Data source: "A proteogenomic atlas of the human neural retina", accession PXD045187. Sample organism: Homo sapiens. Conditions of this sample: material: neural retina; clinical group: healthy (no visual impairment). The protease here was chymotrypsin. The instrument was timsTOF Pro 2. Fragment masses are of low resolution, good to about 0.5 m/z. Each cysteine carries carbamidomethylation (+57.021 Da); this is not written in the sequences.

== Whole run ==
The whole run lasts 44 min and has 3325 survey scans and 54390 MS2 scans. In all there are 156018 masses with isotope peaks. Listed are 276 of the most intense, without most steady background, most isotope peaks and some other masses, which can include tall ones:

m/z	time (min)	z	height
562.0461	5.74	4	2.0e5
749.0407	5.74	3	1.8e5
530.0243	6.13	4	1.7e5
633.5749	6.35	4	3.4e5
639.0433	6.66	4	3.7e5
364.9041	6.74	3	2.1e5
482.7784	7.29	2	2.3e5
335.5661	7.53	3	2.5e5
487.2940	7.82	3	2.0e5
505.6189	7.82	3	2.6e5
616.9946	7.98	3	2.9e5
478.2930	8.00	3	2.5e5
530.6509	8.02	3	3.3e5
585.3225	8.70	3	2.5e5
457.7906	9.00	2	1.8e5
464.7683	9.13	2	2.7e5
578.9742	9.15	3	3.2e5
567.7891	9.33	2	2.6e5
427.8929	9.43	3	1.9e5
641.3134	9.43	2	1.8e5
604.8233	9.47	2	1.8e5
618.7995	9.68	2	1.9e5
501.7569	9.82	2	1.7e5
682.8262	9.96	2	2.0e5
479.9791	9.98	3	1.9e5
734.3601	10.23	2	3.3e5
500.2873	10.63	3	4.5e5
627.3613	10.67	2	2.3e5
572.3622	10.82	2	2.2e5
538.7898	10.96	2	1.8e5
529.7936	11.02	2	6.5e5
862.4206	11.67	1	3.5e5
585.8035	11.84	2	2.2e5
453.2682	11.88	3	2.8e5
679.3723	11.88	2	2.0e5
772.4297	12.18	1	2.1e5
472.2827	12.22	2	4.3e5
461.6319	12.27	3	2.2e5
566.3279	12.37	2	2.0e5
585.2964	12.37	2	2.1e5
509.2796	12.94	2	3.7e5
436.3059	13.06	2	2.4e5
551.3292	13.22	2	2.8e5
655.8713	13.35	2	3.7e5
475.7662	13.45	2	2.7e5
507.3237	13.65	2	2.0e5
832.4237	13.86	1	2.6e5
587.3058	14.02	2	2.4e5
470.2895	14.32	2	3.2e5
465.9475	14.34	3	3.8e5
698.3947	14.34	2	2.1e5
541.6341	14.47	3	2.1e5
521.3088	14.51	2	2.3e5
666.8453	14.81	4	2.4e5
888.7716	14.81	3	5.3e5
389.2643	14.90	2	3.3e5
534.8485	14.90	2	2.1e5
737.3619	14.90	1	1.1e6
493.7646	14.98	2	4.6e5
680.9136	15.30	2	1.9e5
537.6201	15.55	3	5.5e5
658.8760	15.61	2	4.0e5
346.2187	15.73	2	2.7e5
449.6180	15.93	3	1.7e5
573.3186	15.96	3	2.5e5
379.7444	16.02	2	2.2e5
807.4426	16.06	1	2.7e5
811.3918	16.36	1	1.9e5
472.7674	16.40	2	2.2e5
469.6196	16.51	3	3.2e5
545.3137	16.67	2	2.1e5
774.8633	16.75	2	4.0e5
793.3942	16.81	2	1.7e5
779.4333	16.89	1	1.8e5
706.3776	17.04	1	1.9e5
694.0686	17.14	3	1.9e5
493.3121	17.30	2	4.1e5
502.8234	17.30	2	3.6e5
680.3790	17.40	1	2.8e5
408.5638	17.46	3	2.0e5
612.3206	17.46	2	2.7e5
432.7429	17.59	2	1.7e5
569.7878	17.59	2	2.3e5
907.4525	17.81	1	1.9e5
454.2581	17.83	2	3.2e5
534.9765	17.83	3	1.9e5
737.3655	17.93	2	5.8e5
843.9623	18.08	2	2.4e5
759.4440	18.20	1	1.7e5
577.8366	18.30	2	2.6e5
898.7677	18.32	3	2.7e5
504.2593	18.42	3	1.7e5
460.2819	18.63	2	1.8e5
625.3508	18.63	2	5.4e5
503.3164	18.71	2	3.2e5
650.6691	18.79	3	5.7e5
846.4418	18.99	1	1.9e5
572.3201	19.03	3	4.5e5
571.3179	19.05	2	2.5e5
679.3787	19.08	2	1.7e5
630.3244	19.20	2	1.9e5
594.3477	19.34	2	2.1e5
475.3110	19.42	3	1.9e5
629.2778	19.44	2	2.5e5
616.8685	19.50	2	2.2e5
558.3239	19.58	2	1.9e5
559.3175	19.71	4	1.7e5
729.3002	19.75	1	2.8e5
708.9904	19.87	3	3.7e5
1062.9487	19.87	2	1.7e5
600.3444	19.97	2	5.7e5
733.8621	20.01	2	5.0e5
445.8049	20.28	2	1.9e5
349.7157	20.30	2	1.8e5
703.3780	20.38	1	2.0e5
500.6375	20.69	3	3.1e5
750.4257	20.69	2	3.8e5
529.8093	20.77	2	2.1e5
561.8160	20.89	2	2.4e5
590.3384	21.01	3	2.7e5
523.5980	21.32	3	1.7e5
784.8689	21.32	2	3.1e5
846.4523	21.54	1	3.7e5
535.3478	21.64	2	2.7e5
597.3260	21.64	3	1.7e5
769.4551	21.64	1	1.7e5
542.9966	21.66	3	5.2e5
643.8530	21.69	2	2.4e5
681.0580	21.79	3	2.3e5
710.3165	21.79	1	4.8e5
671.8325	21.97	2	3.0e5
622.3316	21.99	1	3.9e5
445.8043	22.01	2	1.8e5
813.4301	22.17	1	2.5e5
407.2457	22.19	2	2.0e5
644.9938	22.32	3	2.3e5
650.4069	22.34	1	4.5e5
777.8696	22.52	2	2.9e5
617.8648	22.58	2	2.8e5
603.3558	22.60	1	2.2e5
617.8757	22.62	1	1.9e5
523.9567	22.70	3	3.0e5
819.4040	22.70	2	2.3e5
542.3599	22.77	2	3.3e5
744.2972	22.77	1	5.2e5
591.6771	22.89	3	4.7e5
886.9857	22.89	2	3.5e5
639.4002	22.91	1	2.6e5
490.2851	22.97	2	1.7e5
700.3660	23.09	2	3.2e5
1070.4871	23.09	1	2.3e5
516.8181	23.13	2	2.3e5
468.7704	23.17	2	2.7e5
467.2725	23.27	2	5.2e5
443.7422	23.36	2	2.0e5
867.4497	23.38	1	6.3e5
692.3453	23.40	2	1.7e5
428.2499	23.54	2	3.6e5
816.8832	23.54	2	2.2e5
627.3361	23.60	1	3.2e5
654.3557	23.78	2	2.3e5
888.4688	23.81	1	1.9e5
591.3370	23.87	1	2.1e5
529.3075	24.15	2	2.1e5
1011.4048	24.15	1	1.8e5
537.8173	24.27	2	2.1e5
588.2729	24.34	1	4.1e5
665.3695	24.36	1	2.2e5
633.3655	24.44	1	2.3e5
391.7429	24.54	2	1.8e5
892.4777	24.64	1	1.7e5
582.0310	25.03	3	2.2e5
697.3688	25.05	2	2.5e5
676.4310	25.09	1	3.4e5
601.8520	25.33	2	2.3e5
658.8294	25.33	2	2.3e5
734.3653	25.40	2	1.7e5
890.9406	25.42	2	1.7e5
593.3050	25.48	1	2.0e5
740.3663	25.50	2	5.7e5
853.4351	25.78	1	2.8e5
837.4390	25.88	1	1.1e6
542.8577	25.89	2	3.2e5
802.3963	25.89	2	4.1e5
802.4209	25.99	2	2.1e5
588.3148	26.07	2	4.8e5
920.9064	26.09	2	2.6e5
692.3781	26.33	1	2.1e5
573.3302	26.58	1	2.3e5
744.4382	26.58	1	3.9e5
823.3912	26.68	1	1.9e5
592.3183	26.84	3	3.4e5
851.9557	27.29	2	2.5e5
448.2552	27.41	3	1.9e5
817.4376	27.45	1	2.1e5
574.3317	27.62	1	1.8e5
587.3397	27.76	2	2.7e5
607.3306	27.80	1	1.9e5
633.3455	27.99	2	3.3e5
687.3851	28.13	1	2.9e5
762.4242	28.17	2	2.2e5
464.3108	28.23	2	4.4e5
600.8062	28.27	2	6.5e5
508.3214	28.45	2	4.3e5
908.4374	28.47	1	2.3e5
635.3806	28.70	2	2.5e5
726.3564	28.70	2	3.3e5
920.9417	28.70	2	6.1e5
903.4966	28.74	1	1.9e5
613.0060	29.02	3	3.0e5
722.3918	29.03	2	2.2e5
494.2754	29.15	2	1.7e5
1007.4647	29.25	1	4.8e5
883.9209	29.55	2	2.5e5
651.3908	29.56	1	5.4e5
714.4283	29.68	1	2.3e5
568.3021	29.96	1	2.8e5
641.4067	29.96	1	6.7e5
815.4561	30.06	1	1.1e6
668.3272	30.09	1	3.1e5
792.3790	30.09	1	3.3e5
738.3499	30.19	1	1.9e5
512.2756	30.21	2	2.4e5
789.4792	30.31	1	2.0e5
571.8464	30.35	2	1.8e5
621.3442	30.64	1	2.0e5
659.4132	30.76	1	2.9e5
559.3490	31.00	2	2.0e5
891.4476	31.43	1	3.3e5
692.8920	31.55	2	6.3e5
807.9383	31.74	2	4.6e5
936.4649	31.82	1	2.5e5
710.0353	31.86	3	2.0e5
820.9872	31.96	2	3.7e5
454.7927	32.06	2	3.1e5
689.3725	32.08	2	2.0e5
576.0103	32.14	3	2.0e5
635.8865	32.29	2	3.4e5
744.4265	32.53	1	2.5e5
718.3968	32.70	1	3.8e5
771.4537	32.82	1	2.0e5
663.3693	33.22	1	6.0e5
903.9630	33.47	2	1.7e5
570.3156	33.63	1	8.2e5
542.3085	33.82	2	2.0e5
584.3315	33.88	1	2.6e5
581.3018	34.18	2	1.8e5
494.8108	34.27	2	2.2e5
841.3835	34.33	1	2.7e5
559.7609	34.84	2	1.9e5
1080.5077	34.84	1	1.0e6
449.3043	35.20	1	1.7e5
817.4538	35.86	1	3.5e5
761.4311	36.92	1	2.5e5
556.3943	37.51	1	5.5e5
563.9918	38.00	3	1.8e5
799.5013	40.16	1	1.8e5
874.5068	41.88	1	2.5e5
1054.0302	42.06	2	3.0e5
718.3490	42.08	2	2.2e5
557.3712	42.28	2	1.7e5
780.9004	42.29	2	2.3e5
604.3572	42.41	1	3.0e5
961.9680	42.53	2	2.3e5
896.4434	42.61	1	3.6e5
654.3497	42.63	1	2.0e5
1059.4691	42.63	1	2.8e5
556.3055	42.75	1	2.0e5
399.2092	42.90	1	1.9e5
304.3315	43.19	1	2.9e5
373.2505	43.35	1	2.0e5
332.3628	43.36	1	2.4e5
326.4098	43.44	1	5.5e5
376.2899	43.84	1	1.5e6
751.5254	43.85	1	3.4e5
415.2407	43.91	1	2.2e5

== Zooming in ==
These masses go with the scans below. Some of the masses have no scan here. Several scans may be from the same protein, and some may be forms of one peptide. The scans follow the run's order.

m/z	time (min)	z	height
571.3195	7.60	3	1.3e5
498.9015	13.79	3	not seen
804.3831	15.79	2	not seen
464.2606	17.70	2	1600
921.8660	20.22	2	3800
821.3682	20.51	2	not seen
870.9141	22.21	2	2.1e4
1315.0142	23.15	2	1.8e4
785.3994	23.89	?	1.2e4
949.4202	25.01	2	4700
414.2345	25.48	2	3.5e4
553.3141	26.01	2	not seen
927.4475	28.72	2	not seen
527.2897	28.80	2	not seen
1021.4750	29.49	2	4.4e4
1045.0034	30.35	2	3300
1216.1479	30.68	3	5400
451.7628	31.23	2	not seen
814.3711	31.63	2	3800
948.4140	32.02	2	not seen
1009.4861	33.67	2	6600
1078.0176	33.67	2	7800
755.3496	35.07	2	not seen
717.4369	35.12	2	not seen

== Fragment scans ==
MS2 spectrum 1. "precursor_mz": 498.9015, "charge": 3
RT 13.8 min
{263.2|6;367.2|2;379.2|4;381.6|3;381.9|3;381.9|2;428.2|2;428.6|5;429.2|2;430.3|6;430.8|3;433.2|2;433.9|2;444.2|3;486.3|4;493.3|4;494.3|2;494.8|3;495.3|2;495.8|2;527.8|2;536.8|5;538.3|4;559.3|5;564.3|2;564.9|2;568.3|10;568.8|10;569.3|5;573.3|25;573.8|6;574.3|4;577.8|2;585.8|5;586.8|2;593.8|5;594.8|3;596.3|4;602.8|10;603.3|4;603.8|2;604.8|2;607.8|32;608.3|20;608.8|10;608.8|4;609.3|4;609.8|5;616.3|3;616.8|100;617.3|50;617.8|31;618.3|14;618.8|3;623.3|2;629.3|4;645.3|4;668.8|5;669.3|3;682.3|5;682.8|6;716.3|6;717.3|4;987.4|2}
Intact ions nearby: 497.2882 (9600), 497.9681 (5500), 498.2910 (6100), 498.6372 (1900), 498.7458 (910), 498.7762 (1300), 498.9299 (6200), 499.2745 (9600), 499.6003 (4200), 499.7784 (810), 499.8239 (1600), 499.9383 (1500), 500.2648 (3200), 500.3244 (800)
Candidate: unassigned

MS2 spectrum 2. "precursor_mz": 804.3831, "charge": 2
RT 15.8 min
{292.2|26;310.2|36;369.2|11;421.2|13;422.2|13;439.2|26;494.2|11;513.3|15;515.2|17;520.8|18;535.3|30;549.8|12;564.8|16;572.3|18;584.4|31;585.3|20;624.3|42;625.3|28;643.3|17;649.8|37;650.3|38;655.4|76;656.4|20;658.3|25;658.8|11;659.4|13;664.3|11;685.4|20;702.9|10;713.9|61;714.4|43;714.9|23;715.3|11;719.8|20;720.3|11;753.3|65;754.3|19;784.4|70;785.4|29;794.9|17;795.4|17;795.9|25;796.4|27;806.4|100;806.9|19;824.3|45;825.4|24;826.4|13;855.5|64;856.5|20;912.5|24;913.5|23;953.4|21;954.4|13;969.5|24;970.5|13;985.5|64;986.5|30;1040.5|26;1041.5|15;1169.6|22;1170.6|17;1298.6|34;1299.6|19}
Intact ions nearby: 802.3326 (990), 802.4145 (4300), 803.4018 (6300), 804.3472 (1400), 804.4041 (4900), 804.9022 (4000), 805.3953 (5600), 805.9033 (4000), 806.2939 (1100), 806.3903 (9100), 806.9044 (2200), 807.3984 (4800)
Candidate: AVVDKAAEAGGAEEQY
Match confidence: high, 99%
Lower-ranked matches: -
Assigned peaks: y2 at 310.2 | y3 at 439.2 | y7 at 753.3 | y8 at 824.3 | y9 at 953.4 | b5 at 513.3 | b6 at 584.4 | b7 at 655.4 | b8 at 784.4 | b9 at 855.5 | b10 at 912.5 | b11 at 969.5 | b12 at 1040.5 | b12^2 at 520.8 | b13 at 1169.6 | b14 at 1298.6 | b14^2 at 649.8 | b15^2 at 713.9 | y2-H2O at 292.2 | y3-H2O at 421.2 | y3-NH3 at 422.2 | precursor-H2O^2 at 795.4 | b7+i at 656.4 | y7+i at 754.3 | b8+i at 785.4 | y8+i at 825.4 | b9+i at 856.5 | y9+i at 954.4 | b11+i at 970.5 | b12+i at 1041.5 | b13+i at 1170.6 | b14+i at 1299.6

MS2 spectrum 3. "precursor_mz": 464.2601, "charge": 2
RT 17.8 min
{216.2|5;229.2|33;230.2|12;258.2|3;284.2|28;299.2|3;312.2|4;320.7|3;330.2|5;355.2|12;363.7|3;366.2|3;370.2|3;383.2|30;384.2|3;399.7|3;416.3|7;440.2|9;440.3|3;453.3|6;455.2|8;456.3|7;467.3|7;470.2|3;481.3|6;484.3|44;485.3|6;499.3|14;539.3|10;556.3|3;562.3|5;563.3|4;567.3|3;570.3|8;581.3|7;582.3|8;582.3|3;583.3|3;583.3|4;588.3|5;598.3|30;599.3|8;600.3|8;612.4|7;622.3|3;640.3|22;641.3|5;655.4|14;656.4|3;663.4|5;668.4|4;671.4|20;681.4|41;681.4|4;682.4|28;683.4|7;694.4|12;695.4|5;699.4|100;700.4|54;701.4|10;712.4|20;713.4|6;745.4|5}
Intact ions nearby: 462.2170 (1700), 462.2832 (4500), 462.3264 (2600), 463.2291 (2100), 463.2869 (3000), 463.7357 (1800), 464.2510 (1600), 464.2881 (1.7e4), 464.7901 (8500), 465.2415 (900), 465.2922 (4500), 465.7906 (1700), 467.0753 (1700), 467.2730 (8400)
Candidate: SKPADVTPL
Match confidence: high, 99%
Lower-ranked matches: -
Assigned peaks: y2 at 229.2 | y3 at 330.2 | y7 at 712.4 | b2 at 216.2 | b5 at 499.3 | b6 at 598.3 | b7 at 699.4 | y3-H2O at 312.2 | y7-H2O at 694.4 | b4-H2O at 366.2 | b5-H2O at 481.3 | b6-NH3 at 581.3 | b7-H2O at 681.4 | a6 at 570.3 | a7 at 671.4 | b6+i at 599.3 | y7-H2O+i at 695.4 | b7+i at 700.4 | y7+i at 713.4

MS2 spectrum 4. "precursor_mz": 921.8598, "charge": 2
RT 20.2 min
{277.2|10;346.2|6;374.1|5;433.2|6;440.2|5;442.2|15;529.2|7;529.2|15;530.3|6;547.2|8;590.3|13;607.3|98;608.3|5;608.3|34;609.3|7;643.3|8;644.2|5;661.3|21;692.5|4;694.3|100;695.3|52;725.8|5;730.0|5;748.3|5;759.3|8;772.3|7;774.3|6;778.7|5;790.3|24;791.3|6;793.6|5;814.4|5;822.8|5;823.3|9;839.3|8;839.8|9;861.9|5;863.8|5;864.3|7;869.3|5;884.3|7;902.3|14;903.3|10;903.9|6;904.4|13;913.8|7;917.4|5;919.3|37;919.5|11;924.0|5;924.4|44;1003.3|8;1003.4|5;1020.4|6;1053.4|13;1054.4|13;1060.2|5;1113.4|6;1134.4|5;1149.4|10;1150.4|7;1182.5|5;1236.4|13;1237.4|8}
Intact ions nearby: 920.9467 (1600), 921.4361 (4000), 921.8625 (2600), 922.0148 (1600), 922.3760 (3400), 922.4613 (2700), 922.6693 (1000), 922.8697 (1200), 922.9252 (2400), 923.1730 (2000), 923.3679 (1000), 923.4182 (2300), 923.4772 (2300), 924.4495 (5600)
Candidate: SDETNNEETESPSQEF
Match confidence: high, 99%
Lower-ranked matches: -
Assigned peaks: y5 at 607.3 | y6 at 694.3 | y7 at 823.3 | y8 at 924.4 | y9 at 1053.4 | y10 at 1182.5 | b4 at 433.2 | b5 at 547.2 | b6 at 661.3 | b7 at 790.3 | b8 at 919.3 | b9 at 1020.4 | b10 at 1149.4 | b11 at 1236.4 | y2-H2O at 277.2 | y5-NH3 at 590.3 | b5-H2O at 529.2 | b6-H2O at 643.3 | b7-H2O at 772.3 | b8-NH3 at 902.3 | b9-NH3 at 1003.3 | y5+i at 608.3 | y6+i at 695.3 | b7+i at 791.3 | b8-NH3+i at 903.3 | b10+i at 1150.4 | b11+i at 1237.4

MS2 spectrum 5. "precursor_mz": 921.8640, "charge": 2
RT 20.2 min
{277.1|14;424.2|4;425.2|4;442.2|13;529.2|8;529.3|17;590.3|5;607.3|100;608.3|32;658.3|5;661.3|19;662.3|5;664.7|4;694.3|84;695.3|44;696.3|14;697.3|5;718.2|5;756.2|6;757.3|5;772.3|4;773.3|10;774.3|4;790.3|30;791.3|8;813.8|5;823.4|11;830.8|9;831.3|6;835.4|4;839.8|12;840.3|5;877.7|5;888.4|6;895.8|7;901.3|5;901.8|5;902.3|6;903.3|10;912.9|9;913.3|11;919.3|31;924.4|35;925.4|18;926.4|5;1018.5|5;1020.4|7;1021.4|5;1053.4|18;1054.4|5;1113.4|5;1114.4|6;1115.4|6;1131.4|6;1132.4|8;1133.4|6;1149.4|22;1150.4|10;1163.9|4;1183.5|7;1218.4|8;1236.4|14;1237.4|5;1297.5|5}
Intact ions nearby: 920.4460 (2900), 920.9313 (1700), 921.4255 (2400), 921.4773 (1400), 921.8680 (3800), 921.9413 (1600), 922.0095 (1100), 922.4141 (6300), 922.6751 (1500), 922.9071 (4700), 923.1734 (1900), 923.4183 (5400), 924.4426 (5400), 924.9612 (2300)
Same precursor as scan 4 and at about the same time. Recurring here: scan 4's b9, b10, b11, y5, y6, y7, y8 and y9.
Candidate: SDETNNEETESPSQEF
Match confidence: fairly high, 90%
Lower-ranked matches: -
Assigned peaks: y5 at 607.3 | y6 at 694.3 | y7 at 823.4 | y8 at 924.4 | y9 at 1053.4 | b6 at 661.3 | b7 at 790.3 | b8 at 919.3 | b9 at 1020.4 | b10 at 1149.4 | b11 at 1236.4 | y2-H2O at 277.1 | y5-NH3 at 590.3 | b5-H2O at 529.3 | b7-H2O at 772.3 | b7-NH3 at 773.3 | b8-H2O at 901.3 | b8-NH3 at 902.3 | b10-H2O at 1131.4 | b10-NH3 at 1132.4 | b11-H2O at 1218.4 | precursor-H2O^2 at 912.9 | y5+i at 608.3 | b6+i at 662.3 | y6+i at 695.3 | b7-NH3+i at 774.3 | b7+i at 791.3 | y8+i at 925.4 | b9+i at 1021.4 | y9+i at 1054.4 | b10-NH3+i at 1133.4 | b10+i at 1150.4 | b11+i at 1237.4

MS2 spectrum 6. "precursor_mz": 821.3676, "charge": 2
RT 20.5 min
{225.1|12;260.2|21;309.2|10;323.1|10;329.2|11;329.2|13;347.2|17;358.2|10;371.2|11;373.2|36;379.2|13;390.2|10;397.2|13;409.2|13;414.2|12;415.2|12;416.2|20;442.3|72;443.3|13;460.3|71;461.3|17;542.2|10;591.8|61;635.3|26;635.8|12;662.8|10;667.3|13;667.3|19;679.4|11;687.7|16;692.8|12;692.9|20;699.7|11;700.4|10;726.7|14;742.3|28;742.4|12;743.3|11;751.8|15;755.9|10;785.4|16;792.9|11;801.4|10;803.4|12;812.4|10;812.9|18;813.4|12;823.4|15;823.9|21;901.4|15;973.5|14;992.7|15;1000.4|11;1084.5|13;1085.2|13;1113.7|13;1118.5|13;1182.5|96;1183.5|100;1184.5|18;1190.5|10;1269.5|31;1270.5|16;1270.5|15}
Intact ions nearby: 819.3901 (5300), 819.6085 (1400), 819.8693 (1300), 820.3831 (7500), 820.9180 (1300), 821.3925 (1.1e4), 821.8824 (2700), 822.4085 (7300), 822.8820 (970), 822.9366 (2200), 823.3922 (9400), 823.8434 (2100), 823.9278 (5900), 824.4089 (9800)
Candidate: ASTISPPSSM(+15.99)EEDKF
Match confidence: high, 99%
Lower-ranked matches: -
Assigned peaks: y3 at 409.2 | y5 at 667.3 | y7 at 901.4 | y10 at 1182.5 | y10^2 at 591.8 | y11 at 1269.5 | y11^2 at 635.3 | y13^2 at 742.3 | b3 at 260.2 | b4 at 373.2 | b5 at 460.3 | b5-H2O at 442.3 | precursor-H2O^2 at 812.4 | b5-H2O+i at 443.3 | b5+i at 461.3 | y11+i at 1270.5

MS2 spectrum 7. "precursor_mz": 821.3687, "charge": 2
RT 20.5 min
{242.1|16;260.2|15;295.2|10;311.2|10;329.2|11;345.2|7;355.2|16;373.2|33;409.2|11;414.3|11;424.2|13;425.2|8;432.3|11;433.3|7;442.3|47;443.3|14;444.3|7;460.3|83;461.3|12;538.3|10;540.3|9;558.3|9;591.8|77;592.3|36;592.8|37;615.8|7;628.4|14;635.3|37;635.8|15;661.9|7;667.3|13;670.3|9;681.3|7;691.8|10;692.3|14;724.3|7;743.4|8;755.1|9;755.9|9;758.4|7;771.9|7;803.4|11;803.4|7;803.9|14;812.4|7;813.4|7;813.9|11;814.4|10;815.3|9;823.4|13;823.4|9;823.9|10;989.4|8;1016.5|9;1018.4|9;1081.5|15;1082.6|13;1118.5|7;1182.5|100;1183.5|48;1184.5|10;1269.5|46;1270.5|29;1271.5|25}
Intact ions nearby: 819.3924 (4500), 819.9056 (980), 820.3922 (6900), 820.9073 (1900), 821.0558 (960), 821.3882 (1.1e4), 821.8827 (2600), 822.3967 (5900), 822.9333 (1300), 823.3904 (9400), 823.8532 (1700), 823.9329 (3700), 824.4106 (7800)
Same precursor as scan 6 and at about the same time. The peaks in common include that scan's b4, b5, y3, y5, y10, y10^2, y11 and y11^2.
Candidate: ASTISPPSSM(+15.99)EEDKF
Match confidence: high, 99%
Lower-ranked matches: -
Assigned peaks: y3 at 409.2 | y4 at 538.3 | y5 at 667.3 | y6 at 814.4 | y10 at 1182.5 | y10^2 at 591.8 | y11 at 1269.5 | y11^2 at 635.3 | y12^2 at 691.8 | b3 at 260.2 | b4 at 373.2 | b5 at 460.3 | b3-H2O at 242.1 | b4-H2O at 355.2 | b5-H2O at 442.3 | b8-NH3 at 724.3 | a4 at 345.2 | a5 at 432.3 | precursor-H2O^2 at 812.4 | b5-H2O+i at 443.3 | b5+i at 461.3 | y10+i at 1183.5 | y11+i at 1270.5

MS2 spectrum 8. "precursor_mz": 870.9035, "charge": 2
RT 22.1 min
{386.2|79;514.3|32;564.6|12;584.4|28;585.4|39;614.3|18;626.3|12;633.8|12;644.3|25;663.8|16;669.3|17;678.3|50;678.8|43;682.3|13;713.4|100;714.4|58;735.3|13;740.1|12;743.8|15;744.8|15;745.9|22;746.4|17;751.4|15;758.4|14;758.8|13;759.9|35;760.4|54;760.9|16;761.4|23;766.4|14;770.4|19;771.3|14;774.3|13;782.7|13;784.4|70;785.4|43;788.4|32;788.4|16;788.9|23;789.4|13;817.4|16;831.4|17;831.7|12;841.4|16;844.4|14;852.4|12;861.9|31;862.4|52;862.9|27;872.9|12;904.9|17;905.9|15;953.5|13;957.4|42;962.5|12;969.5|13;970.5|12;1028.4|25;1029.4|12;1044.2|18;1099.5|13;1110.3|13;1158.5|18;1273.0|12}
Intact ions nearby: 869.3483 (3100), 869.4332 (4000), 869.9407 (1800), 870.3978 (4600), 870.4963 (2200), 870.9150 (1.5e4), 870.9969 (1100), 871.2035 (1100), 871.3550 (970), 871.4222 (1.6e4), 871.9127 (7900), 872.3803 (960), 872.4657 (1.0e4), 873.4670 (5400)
Candidate: VVDKAAEAGGAEEQYGF
Match confidence: high, 99%
Lower-ranked matches: -
Assigned peaks: y3 at 386.2 | y4 at 514.3 | y9 at 957.4 | y10 at 1028.4 | b6 at 584.4 | b7 at 713.4 | b8 at 784.4 | b9 at 841.4 | b11 at 969.5 | b14^2 at 678.3 | b15^2 at 759.9 | b16^2 at 788.4 | y5-NH3 at 626.3 | b8-H2O at 766.4 | precursor-H2O^2 at 861.9 | b7+i at 714.4 | b8+i at 785.4 | y10+i at 1029.4

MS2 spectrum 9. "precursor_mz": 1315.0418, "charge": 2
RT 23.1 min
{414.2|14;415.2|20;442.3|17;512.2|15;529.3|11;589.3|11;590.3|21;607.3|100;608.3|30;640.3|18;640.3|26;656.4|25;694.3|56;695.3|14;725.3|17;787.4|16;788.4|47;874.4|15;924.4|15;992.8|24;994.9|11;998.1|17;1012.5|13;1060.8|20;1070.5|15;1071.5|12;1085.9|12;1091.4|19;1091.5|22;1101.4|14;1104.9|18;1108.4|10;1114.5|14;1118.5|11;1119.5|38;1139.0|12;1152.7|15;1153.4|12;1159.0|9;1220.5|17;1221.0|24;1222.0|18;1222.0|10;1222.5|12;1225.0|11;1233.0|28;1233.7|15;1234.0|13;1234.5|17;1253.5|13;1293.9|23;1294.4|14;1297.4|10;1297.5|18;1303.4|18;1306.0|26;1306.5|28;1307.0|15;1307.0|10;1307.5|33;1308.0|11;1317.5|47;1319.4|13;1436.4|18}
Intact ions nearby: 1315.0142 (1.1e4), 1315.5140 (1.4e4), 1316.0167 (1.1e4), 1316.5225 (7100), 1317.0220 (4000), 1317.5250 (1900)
Relative to scan 5, this peptide measures about 786.36 Da heavier. Recurring here: that scan's y5, y6 and y8.
Candidate: STPRDVMSDETNNEETESPSQEF
Match confidence: high, 99%
Lower-ranked matches: -
Assigned peaks: y5 at 607.3 | y6 at 694.3 | y8 at 924.4 | y21^2 at 1221.0 | b4 at 442.3 | b6 at 656.4 | b7 at 787.4 | b8 at 874.4 | b10 at 1118.5 | y5-H2O at 589.3 | y5-NH3 at 590.3 | b10-NH3 at 1101.4 | a4 at 414.2 | a5 at 529.3 | precursor-H2O^2 at 1306.0 | y5+i at 608.3 | y6+i at 695.3

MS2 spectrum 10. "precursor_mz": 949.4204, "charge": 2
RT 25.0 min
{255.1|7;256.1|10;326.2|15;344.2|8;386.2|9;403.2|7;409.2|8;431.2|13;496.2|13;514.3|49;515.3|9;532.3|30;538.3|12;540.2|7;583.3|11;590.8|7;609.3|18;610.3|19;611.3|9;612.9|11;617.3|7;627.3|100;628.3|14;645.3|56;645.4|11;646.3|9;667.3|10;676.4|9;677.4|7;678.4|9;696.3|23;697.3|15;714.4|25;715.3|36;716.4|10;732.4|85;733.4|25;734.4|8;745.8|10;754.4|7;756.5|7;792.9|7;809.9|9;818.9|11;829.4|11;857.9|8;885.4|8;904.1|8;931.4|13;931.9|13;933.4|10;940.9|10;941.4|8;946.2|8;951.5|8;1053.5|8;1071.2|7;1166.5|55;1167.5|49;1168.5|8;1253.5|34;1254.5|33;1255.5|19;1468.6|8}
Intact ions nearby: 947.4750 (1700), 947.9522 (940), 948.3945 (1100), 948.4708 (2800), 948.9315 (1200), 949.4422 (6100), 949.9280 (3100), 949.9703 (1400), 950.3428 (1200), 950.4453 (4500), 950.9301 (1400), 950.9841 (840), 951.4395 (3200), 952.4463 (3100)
Against scan 7, this peptide measures about 256.10 Da heavier. Recurring here: that scan's y3, y4 and y5.
Candidate: NASASTISPPSSMEEDKF
Match confidence: fairly high, 90%
Lower-ranked matches: -
Assigned peaks: y3 at 409.2 | y4 at 538.3 | y5 at 667.3 | y7 at 885.4 | y10 at 1166.5 | y11 at 1253.5 | b4 at 344.2 | b5 at 431.2 | b6 at 532.3 | b7 at 645.3 | b8 at 732.4 | b9 at 829.4 | b3-H2O at 255.1 | b3-NH3 at 256.1 | b4-H2O at 326.2 | b6-H2O at 514.3 | b8-H2O at 714.4 | b8-NH3 at 715.3 | a5 at 403.2 | a7 at 617.3 | b7-H2O or y11^2 at 627.3 | b8-NH3+i at 716.4 | b8+i at 733.4 | y10+i at 1167.5 | y11+i at 1254.5

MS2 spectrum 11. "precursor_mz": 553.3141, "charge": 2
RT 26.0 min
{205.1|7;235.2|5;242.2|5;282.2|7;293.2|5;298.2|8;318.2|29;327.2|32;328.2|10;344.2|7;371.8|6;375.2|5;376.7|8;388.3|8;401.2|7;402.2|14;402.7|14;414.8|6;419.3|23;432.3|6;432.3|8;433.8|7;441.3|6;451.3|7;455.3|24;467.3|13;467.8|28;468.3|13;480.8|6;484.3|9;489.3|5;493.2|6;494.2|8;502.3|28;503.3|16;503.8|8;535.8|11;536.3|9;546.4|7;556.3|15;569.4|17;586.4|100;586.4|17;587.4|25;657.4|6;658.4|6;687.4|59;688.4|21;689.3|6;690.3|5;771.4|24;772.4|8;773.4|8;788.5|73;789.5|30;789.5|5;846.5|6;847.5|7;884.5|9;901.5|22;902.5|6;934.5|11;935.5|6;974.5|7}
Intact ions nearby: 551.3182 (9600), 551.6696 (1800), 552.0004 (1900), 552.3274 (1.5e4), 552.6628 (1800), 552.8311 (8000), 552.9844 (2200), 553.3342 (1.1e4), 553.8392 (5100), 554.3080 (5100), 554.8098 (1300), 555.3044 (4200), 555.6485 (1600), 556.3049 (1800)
Candidate: GFLTTPTKQL
Match confidence: high, 99%
Lower-ranked matches: -
Assigned peaks: y3 at 388.3 | y4 at 489.3 | y5 at 586.4 | y6 at 687.4 | y6^2 at 344.2 | y7 at 788.5 | y8 at 901.5 | y8^2 at 451.3 | b2 at 205.1 | b3 at 318.2 | b4 at 419.3 | b8 at 846.5 | b9 at 974.5 | y2-H2O at 242.2 | y5-NH3 at 569.4 | y7-NH3 at 771.4 | y8-NH3 at 884.5 | b4-H2O at 401.2 | b4-NH3 at 402.2 | b5-H2O at 502.3 | y6+i at 688.4 | y7-NH3+i at 772.4 | y7+i at 789.5 | y8+i at 902.5

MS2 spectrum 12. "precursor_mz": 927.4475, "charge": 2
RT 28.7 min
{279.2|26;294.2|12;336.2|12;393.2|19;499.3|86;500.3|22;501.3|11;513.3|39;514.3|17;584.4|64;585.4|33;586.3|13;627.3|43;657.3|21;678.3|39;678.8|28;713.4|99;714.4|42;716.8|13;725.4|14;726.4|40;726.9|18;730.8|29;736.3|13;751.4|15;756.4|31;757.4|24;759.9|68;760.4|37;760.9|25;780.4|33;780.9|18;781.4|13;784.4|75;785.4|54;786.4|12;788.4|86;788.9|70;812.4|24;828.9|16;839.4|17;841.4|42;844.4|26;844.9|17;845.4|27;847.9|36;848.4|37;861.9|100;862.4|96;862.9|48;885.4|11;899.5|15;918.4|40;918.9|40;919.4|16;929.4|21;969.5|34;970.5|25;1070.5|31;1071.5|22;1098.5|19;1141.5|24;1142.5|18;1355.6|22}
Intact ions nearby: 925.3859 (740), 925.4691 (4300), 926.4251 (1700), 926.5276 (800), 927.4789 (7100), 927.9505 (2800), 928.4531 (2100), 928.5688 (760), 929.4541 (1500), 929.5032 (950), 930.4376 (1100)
Against scan 8, the neutral mass is about 113.09 Da heavier. Recurring here: that scan's b6, b7, b8, b9, b11, b14^2, b15^2 and b16^2. Shifted by that mass: scan 8's y3 to 499.3 (y4 here), y4 to 627.3 (y5 here), y9 to 1070.5 (y10 here), y10 to 1141.5 (y11 here).
Candidate: VVDKAAEAGGAEEQYGFL
Match confidence: high, 99%
Lower-ranked matches: -
Assigned peaks: y2 at 279.2 | y3 at 336.2 | y4 at 499.3 | y5 at 627.3 | y6 at 756.4 | y7 at 885.4 | y10 at 1070.5 | y11 at 1141.5 | b5 at 513.3 | b6 at 584.4 | b7 at 713.4 | b8 at 784.4 | b9 at 841.4 | b11 at 969.5 | b12 at 1098.5 | b14 at 1355.6 | b14^2 at 678.3 | b15^2 at 759.9 | b16^2 at 788.4 | b17^2 at 861.9 | precursor-H2O^2 at 918.4 | y4+i at 500.3 | b5+i at 514.3 | b6+i at 585.4 | b7+i at 714.4 | b11+i at 970.5 | y10+i at 1071.5 | y11+i at 1142.5

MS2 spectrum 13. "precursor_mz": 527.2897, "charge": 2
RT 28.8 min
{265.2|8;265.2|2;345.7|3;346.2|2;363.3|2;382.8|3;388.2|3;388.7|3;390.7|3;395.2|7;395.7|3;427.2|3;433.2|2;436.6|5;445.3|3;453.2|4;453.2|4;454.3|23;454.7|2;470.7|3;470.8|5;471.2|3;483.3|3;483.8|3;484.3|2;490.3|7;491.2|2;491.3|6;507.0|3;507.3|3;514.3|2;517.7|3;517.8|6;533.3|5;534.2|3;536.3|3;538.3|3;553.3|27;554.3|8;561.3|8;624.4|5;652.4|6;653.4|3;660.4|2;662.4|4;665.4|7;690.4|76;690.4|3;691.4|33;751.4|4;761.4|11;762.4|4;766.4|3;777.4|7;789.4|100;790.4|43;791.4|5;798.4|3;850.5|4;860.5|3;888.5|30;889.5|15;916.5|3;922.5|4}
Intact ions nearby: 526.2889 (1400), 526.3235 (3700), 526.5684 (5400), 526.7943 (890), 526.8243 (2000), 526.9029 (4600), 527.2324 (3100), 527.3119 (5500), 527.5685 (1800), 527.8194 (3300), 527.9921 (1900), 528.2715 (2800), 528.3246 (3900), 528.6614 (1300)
Candidate: HPGVAEVVFV
Match confidence: low, 60%
Lower-ranked matches: another sequence or form, low, 40%
Assigned peaks: y2 at 265.2 | y9 at 916.5 | b7 at 690.4 | b8 at 789.4 | a4 at 363.3 | a8 at 761.4 | b8+i at 790.4

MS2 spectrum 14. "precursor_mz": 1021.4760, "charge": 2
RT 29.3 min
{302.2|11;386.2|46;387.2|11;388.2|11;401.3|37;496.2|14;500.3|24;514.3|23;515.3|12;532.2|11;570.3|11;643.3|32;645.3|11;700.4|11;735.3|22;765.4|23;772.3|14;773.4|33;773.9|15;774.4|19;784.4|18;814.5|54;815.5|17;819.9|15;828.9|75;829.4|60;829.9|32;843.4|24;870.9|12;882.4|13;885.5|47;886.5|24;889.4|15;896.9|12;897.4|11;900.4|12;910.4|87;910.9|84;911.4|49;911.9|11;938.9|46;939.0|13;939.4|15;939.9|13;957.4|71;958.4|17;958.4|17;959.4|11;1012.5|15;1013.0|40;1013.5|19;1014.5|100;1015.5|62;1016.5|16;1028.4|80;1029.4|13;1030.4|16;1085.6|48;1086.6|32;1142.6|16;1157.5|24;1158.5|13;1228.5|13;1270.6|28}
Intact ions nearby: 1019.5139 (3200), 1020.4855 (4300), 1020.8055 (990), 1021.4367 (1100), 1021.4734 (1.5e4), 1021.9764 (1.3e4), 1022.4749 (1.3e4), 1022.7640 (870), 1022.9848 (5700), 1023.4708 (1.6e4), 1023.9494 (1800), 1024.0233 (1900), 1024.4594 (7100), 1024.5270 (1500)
Relative to scan 8, the neutral mass is about 301.14 Da heavier. Recurring here: that scan's y3, y4, y9 and y10. Shifted by that mass: scan 8's b6 to 885.5 (b9 here), b7 to 1014.5 (b10 here), b8 to 1085.6 (b11 here), b9 to 1142.6 (b12 here), b11 to 1270.6 (b14 here).
Candidate: VMAVVDKAAEAGGAEEQYGF
Match confidence: high, 99%
Lower-ranked matches: -
Assigned peaks: y3 at 386.2 | y4 at 514.3 | y5 at 643.3 | y6 at 772.3 | y7 at 843.4 | y8 at 900.4 | y9 at 957.4 | y10 at 1028.4 | y11 at 1157.5 | y12 at 1228.5 | y17^2 at 870.9 | b3 at 302.2 | b4 at 401.3 | b5 at 500.3 | b8 at 814.5 | b9 at 885.5 | b10 at 1014.5 | b11 at 1085.6 | b12 at 1142.6 | b14 at 1270.6 | b15^2 at 700.4 | b17^2 at 828.9 | b18^2 at 910.4 | b19^2 at 938.9 | y4-H2O at 496.2 | y8-H2O at 882.4 | precursor-H2O^2 at 1013.0 | y3+i at 387.2 | b8+i at 815.5 | b9+i at 886.5 | y9+i at 958.4 | b10+i at 1015.5 | y10+i at 1029.4 | b11+i at 1086.6 | y11+i at 1158.5

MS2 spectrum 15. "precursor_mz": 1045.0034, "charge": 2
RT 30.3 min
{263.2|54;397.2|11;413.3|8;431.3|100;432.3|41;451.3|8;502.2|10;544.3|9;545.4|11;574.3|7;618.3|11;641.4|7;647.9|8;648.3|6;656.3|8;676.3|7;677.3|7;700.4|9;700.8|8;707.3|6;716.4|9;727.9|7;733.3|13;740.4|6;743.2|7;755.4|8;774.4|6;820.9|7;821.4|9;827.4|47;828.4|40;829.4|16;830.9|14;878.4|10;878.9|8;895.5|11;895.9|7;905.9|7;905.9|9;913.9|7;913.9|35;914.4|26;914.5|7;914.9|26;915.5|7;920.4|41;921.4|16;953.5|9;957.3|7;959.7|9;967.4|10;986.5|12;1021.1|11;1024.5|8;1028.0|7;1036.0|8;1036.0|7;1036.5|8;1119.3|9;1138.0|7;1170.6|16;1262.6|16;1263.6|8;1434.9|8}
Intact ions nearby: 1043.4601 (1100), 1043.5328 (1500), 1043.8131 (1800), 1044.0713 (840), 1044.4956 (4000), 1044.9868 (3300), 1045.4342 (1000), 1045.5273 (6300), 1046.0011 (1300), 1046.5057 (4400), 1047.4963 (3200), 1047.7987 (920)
Candidate: ETAKSTSGGTPSSAPADLPAPF
Match confidence: fairly high, 90%
Lower-ranked matches: -
Assigned peaks: y2 at 263.2 | y4 at 431.3 | y5 at 544.3 | y8 at 827.4 | b6 at 618.3 | b10 at 920.4 | b14 at 1262.6 | b19^2 at 878.4 | b20^2 at 913.9 | y6-H2O at 641.4 | y10-H2O at 967.4 | y4-H2O or b4-NH3 at 413.3 | precursor-H2O^2 at 1036.0 | b10+i at 921.4 | b14+i at 1263.6

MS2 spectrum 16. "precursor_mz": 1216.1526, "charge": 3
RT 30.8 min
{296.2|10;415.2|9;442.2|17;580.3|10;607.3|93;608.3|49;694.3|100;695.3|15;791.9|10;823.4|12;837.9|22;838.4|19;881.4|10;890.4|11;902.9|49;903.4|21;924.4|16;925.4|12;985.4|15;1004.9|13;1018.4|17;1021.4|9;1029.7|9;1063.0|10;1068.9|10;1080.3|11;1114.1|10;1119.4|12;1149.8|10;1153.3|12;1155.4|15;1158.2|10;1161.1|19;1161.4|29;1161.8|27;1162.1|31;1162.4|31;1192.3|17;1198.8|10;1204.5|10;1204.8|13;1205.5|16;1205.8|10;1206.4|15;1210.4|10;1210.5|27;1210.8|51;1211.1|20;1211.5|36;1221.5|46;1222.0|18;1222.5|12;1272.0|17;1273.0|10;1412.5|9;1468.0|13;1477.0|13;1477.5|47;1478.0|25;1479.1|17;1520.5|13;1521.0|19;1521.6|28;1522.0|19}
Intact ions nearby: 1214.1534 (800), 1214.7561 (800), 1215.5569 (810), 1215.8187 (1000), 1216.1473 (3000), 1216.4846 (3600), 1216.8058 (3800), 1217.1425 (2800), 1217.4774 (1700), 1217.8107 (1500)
Relative to scan 9, this peptide measures about 1017.37 Da heavier. Recurring here: that scan's y5, y6 and y8.
Candidate: SEPTPMDEMSTPRDVMSDETNNEETESPSQEF
Match confidence: fairly high, 90%
Lower-ranked matches: -
Assigned peaks: y5 at 607.3 | y6 at 694.3 | y7 at 823.4 | y8 at 924.4 | y21^2 at 1221.5 | y22^2 at 1272.0 | b4 at 415.2 | b9 at 1018.4 | b16^2 at 902.9 | b19^2 at 1068.9 | b20^2 at 1119.4 | b25^2 at 1412.5 | b26^2 at 1477.5 | b27^2 at 1521.0 | b3-H2O at 296.2 | b26-H2O^2 at 1468.0 | precursor-H2O^3 at 1210.5 | y5+i at 608.3 | y6+i at 695.3 | y8+i at 925.4

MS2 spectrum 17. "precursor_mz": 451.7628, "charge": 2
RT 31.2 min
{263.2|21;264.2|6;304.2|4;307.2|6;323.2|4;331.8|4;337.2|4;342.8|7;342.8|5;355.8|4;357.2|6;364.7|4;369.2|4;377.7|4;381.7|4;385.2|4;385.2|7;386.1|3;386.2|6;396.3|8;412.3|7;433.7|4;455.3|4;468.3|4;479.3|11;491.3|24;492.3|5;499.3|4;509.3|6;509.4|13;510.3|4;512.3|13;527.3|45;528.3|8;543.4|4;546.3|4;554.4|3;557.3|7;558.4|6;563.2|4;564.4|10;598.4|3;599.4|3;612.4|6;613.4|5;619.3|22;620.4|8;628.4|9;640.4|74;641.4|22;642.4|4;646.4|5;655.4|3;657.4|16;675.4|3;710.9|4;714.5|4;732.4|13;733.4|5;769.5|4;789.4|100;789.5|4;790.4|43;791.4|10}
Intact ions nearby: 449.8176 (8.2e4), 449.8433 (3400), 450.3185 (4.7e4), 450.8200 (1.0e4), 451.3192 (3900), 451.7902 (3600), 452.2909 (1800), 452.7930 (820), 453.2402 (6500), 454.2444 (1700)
Candidate: IGLKPMPF
Match confidence: high, 99%
Lower-ranked matches: -
Assigned peaks: y2 at 263.2 | y4 at 491.3 | y5 at 619.3 | y6 at 732.4 | y7 at 789.4 | b4 at 412.3 | b5 at 509.4 | b6 at 640.4 | b5+i at 510.3 | y5+i at 620.4 | b6+i at 641.4 | y6+i at 733.4

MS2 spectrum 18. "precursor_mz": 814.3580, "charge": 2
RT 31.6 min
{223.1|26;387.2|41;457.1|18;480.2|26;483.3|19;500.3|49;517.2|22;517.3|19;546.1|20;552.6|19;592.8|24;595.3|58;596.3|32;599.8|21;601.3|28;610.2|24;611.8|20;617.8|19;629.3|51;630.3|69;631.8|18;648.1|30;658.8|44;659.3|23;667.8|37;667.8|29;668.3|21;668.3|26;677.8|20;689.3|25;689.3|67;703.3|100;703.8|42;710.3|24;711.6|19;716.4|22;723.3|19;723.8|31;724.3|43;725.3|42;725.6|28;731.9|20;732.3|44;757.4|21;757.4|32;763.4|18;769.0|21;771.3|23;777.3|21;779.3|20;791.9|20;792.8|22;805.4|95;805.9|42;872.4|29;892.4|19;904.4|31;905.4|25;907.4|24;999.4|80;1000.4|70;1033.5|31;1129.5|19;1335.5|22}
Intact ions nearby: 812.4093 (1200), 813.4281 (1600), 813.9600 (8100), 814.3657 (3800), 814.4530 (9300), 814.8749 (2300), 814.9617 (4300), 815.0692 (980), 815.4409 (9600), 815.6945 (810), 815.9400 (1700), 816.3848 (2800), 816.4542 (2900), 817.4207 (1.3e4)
Candidate: GVDDIEKFEDEGAGF
Match confidence: high, 99%
Lower-ranked matches: -
Assigned peaks: y2 at 223.1 | y5 at 480.2 | y6 at 595.3 | y7 at 724.3 | y9 at 999.4 | b4 at 387.2 | b5 at 500.3 | b6 at 629.3 | b7 at 757.4 | b8 at 904.4 | b9 at 1033.5 | b9^2 at 517.2 | b12^2 at 667.8 | b13^2 at 703.3 | b14^2 at 731.9 | a6 at 601.3 | precursor-H2O^2 at 805.4

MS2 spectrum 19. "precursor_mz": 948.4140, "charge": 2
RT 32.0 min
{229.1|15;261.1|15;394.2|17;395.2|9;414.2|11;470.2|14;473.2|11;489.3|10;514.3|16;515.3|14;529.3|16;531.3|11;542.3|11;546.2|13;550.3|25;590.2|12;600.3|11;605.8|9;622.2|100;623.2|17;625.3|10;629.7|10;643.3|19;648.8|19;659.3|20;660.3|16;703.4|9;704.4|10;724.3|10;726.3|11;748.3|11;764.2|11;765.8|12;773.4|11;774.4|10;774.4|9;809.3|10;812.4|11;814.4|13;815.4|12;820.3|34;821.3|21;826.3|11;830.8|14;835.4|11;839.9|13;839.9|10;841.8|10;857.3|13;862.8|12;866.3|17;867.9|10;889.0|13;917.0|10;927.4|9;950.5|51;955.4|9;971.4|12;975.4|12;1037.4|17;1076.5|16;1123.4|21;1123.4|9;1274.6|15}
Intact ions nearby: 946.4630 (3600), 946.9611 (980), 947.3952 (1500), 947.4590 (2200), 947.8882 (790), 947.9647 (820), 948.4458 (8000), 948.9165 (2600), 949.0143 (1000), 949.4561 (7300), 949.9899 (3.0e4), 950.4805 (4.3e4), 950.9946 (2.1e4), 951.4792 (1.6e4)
Candidate: TQSTIEISSEPTPMDEM
Match confidence: fairly high, 90%
Lower-ranked matches: -
Assigned peaks: y3 at 394.2 | y5 at 622.2 | y7 at 820.3 | y10 at 1123.4 | b5 at 531.3 | b6 at 660.3 | b7 at 773.4 | b10 at 1076.5 | b12 at 1274.6 | y2-H2O at 261.1 | b5-NH3 at 514.3 | b6-NH3 at 643.3 | y5+i at 623.2 | y7+i at 821.3

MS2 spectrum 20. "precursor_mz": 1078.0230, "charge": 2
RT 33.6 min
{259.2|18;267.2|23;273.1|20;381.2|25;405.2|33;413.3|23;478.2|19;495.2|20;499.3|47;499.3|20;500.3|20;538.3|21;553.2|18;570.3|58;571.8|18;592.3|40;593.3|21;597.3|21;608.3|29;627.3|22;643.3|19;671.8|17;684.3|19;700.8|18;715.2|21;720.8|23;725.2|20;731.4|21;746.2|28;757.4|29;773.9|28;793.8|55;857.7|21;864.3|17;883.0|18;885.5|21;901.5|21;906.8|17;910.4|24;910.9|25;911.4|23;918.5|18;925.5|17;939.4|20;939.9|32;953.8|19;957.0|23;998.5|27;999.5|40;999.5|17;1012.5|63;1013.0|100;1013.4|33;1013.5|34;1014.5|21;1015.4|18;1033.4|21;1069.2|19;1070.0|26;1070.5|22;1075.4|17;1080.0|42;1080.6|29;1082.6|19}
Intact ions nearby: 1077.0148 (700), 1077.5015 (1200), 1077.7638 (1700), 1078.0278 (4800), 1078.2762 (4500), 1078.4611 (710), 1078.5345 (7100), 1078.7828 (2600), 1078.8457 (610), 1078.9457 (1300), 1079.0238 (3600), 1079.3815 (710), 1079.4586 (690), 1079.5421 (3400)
Relative to scan 14, this peptide measures about 113.09 Da heavier. Recurring here: that scan's b5. Shifted by that mass: scan 14's y3 to 499.3 (y4 here), y4 to 627.3 (y5 here), y8 to 1013.5 (y9 here), y9 to 1070.5 (y10 here).
Candidate: VMAVVDKAAEAGGAEEQYGFL
Match confidence: fairly high, 90%
Lower-ranked matches: -
Assigned peaks: y4 at 499.3 | y5 at 627.3 | y9 at 1013.5 | y10 at 1070.5 | b5 at 500.3 | b20^2 at 1012.5 | y8-NH3 at 939.4 | b6-H2O at 597.3 | b9 or y7 at 885.5 | precursor-H2O^2 at 1069.2

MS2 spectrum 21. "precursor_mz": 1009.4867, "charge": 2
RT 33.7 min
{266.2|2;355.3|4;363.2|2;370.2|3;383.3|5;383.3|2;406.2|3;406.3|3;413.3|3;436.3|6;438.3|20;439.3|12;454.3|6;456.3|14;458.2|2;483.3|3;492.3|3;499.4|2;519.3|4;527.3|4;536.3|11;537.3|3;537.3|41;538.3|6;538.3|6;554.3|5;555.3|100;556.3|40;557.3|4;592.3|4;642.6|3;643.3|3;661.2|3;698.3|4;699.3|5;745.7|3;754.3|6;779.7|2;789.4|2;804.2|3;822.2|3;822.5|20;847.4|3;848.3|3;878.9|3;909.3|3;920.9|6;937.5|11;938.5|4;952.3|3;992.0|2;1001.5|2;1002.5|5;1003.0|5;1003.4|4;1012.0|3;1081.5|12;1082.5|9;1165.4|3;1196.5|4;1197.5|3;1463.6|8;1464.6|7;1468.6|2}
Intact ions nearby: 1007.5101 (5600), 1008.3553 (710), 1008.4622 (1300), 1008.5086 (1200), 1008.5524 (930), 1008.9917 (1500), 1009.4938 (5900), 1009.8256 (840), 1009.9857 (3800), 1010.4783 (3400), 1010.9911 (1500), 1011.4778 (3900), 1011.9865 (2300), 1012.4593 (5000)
Candidate: ATPSVVPGLDPGTQTSSQEF
Match confidence: fairly high, 90%
Lower-ranked matches: -
Assigned peaks: y6 at 698.3 | y10 at 1081.5 | y11 at 1196.5 | y14 at 1463.6 | b5 at 456.3 | b6 at 555.3 | b9 at 822.5 | b10 at 937.5 | y3-NH3 at 406.3 | y4-H2O at 492.3 | b5-H2O at 438.3 | b6-H2O at 537.3 | a6 at 527.3 | b6+i at 556.3 | b10+i at 938.5 | y10+i at 1082.5 | y11+i at 1197.5 | y14+i at 1464.6

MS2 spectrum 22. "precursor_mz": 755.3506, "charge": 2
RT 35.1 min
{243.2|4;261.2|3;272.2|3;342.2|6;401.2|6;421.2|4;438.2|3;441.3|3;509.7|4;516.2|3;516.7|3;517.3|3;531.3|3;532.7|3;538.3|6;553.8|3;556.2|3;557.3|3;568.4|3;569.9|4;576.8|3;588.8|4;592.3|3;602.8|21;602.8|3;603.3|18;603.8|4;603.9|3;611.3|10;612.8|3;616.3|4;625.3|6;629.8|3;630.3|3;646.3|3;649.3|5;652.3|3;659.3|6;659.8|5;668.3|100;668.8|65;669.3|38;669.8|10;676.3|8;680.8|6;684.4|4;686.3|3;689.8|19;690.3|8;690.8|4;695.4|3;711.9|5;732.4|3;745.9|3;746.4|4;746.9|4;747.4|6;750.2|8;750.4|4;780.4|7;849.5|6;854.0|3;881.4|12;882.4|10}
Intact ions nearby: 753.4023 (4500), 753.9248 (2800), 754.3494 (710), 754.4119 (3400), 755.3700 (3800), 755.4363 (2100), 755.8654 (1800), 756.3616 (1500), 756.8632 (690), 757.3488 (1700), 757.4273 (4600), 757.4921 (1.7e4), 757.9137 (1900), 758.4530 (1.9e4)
Candidate: SSPEDLTKDFEEL
Match confidence: high, 99%
Lower-ranked matches: -
Assigned peaks: y2 at 261.2 | y5 at 652.3 | y6 at 780.4 | y7 at 881.4 | y11^2 at 668.3 | b3 at 272.2 | b4 at 401.2 | b5 at 516.2 | b12^2 at 689.8 | y2-H2O at 243.2 | b6-H2O at 611.3

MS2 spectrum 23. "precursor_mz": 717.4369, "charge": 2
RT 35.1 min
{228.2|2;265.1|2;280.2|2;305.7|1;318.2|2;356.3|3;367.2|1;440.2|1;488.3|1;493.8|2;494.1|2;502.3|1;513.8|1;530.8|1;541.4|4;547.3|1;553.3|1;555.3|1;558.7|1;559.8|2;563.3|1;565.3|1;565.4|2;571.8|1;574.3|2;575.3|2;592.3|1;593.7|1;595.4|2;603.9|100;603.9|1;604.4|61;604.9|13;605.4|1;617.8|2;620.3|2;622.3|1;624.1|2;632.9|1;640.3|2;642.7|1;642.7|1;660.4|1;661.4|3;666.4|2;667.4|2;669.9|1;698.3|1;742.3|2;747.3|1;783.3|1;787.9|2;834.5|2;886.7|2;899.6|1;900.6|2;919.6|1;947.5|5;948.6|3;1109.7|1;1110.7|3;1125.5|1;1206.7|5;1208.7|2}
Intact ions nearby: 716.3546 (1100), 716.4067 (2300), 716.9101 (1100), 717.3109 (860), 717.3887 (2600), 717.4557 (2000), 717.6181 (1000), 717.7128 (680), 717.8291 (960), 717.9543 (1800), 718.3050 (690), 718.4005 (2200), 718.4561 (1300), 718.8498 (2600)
Candidate: INPPIGTVTPALKL
Match confidence: fairly high, 85%
Lower-ranked matches: another sequence or form, very low, 15%
Assigned peaks: y5 at 541.4 | y12 at 1206.7 | y12^2 at 603.9 | b2 at 228.2 | y3-NH3 at 356.3 | b6-NH3 at 575.3

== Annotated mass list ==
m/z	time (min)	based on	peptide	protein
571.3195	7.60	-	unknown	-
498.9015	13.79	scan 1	unknown	-
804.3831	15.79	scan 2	AVVDKAAEAGGAEEQY	MAP1B
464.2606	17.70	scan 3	SKPADVTPL	MAP1B
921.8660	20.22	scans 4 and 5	SDETNNEETESPSQEF	MAP1B
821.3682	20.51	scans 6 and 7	ASTISPPSSM(+15.99)EEDKF	MAP1B
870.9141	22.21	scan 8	VVDKAAEAGGAEEQYGF	MAP1B
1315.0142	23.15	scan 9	STPRDVMSDETNNEETESPSQEF	MAP1B
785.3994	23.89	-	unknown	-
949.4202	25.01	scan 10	NASASTISPPSSMEEDKF	MAP1B
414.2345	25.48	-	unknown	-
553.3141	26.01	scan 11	GFLTTPTKQL	MAP1B
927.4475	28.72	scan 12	VVDKAAEAGGAEEQYGFL	MAP1B
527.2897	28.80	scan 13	HPGVAEVVFV (uncertain)	-
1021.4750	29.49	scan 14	VMAVVDKAAEAGGAEEQYGF	MAP1B
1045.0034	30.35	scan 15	ETAKSTSGGTPSSAPADLPAPF	PCBP4
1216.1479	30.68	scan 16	SEPTPMDEMSTPRDVMSDETNNEETESPSQEF	MAP1B
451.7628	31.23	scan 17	IGLKPMPF	PCBP4
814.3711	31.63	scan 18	GVDDIEKFEDEGAGF	MAP1B
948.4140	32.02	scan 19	TQSTIEISSEPTPMDEM	MAP1B
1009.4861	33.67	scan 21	ATPSVVPGLDPGTQTSSQEF	PCBP4
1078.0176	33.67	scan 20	VMAVVDKAAEAGGAEEQYGFL	MAP1B
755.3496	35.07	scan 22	SSPEDLTKDFEEL	MAP1B
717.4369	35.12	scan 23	INPPIGTVTPALKL	POLDIP3

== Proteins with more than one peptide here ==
- Scans 2, 3, 4, 5, 6, 7, 8, 9, 10, 11, 12, 14, 16, 18, 19, 20 and 22: 15 peptides of Microtubule-associated protein 1B (MAP1B, P46821). These scans cover residues 831-843, 919-933, 1045-1072, 1120-1159, 1175-1183 and 1201-1218 of its 2468 residues.
- Scans 15, 17 and 21: 3 peptides of Poly(rC)-binding protein 4 (PCBP4, P57723). These scans cover residues 227-246, 310-331 and 358-365 of its 403 residues.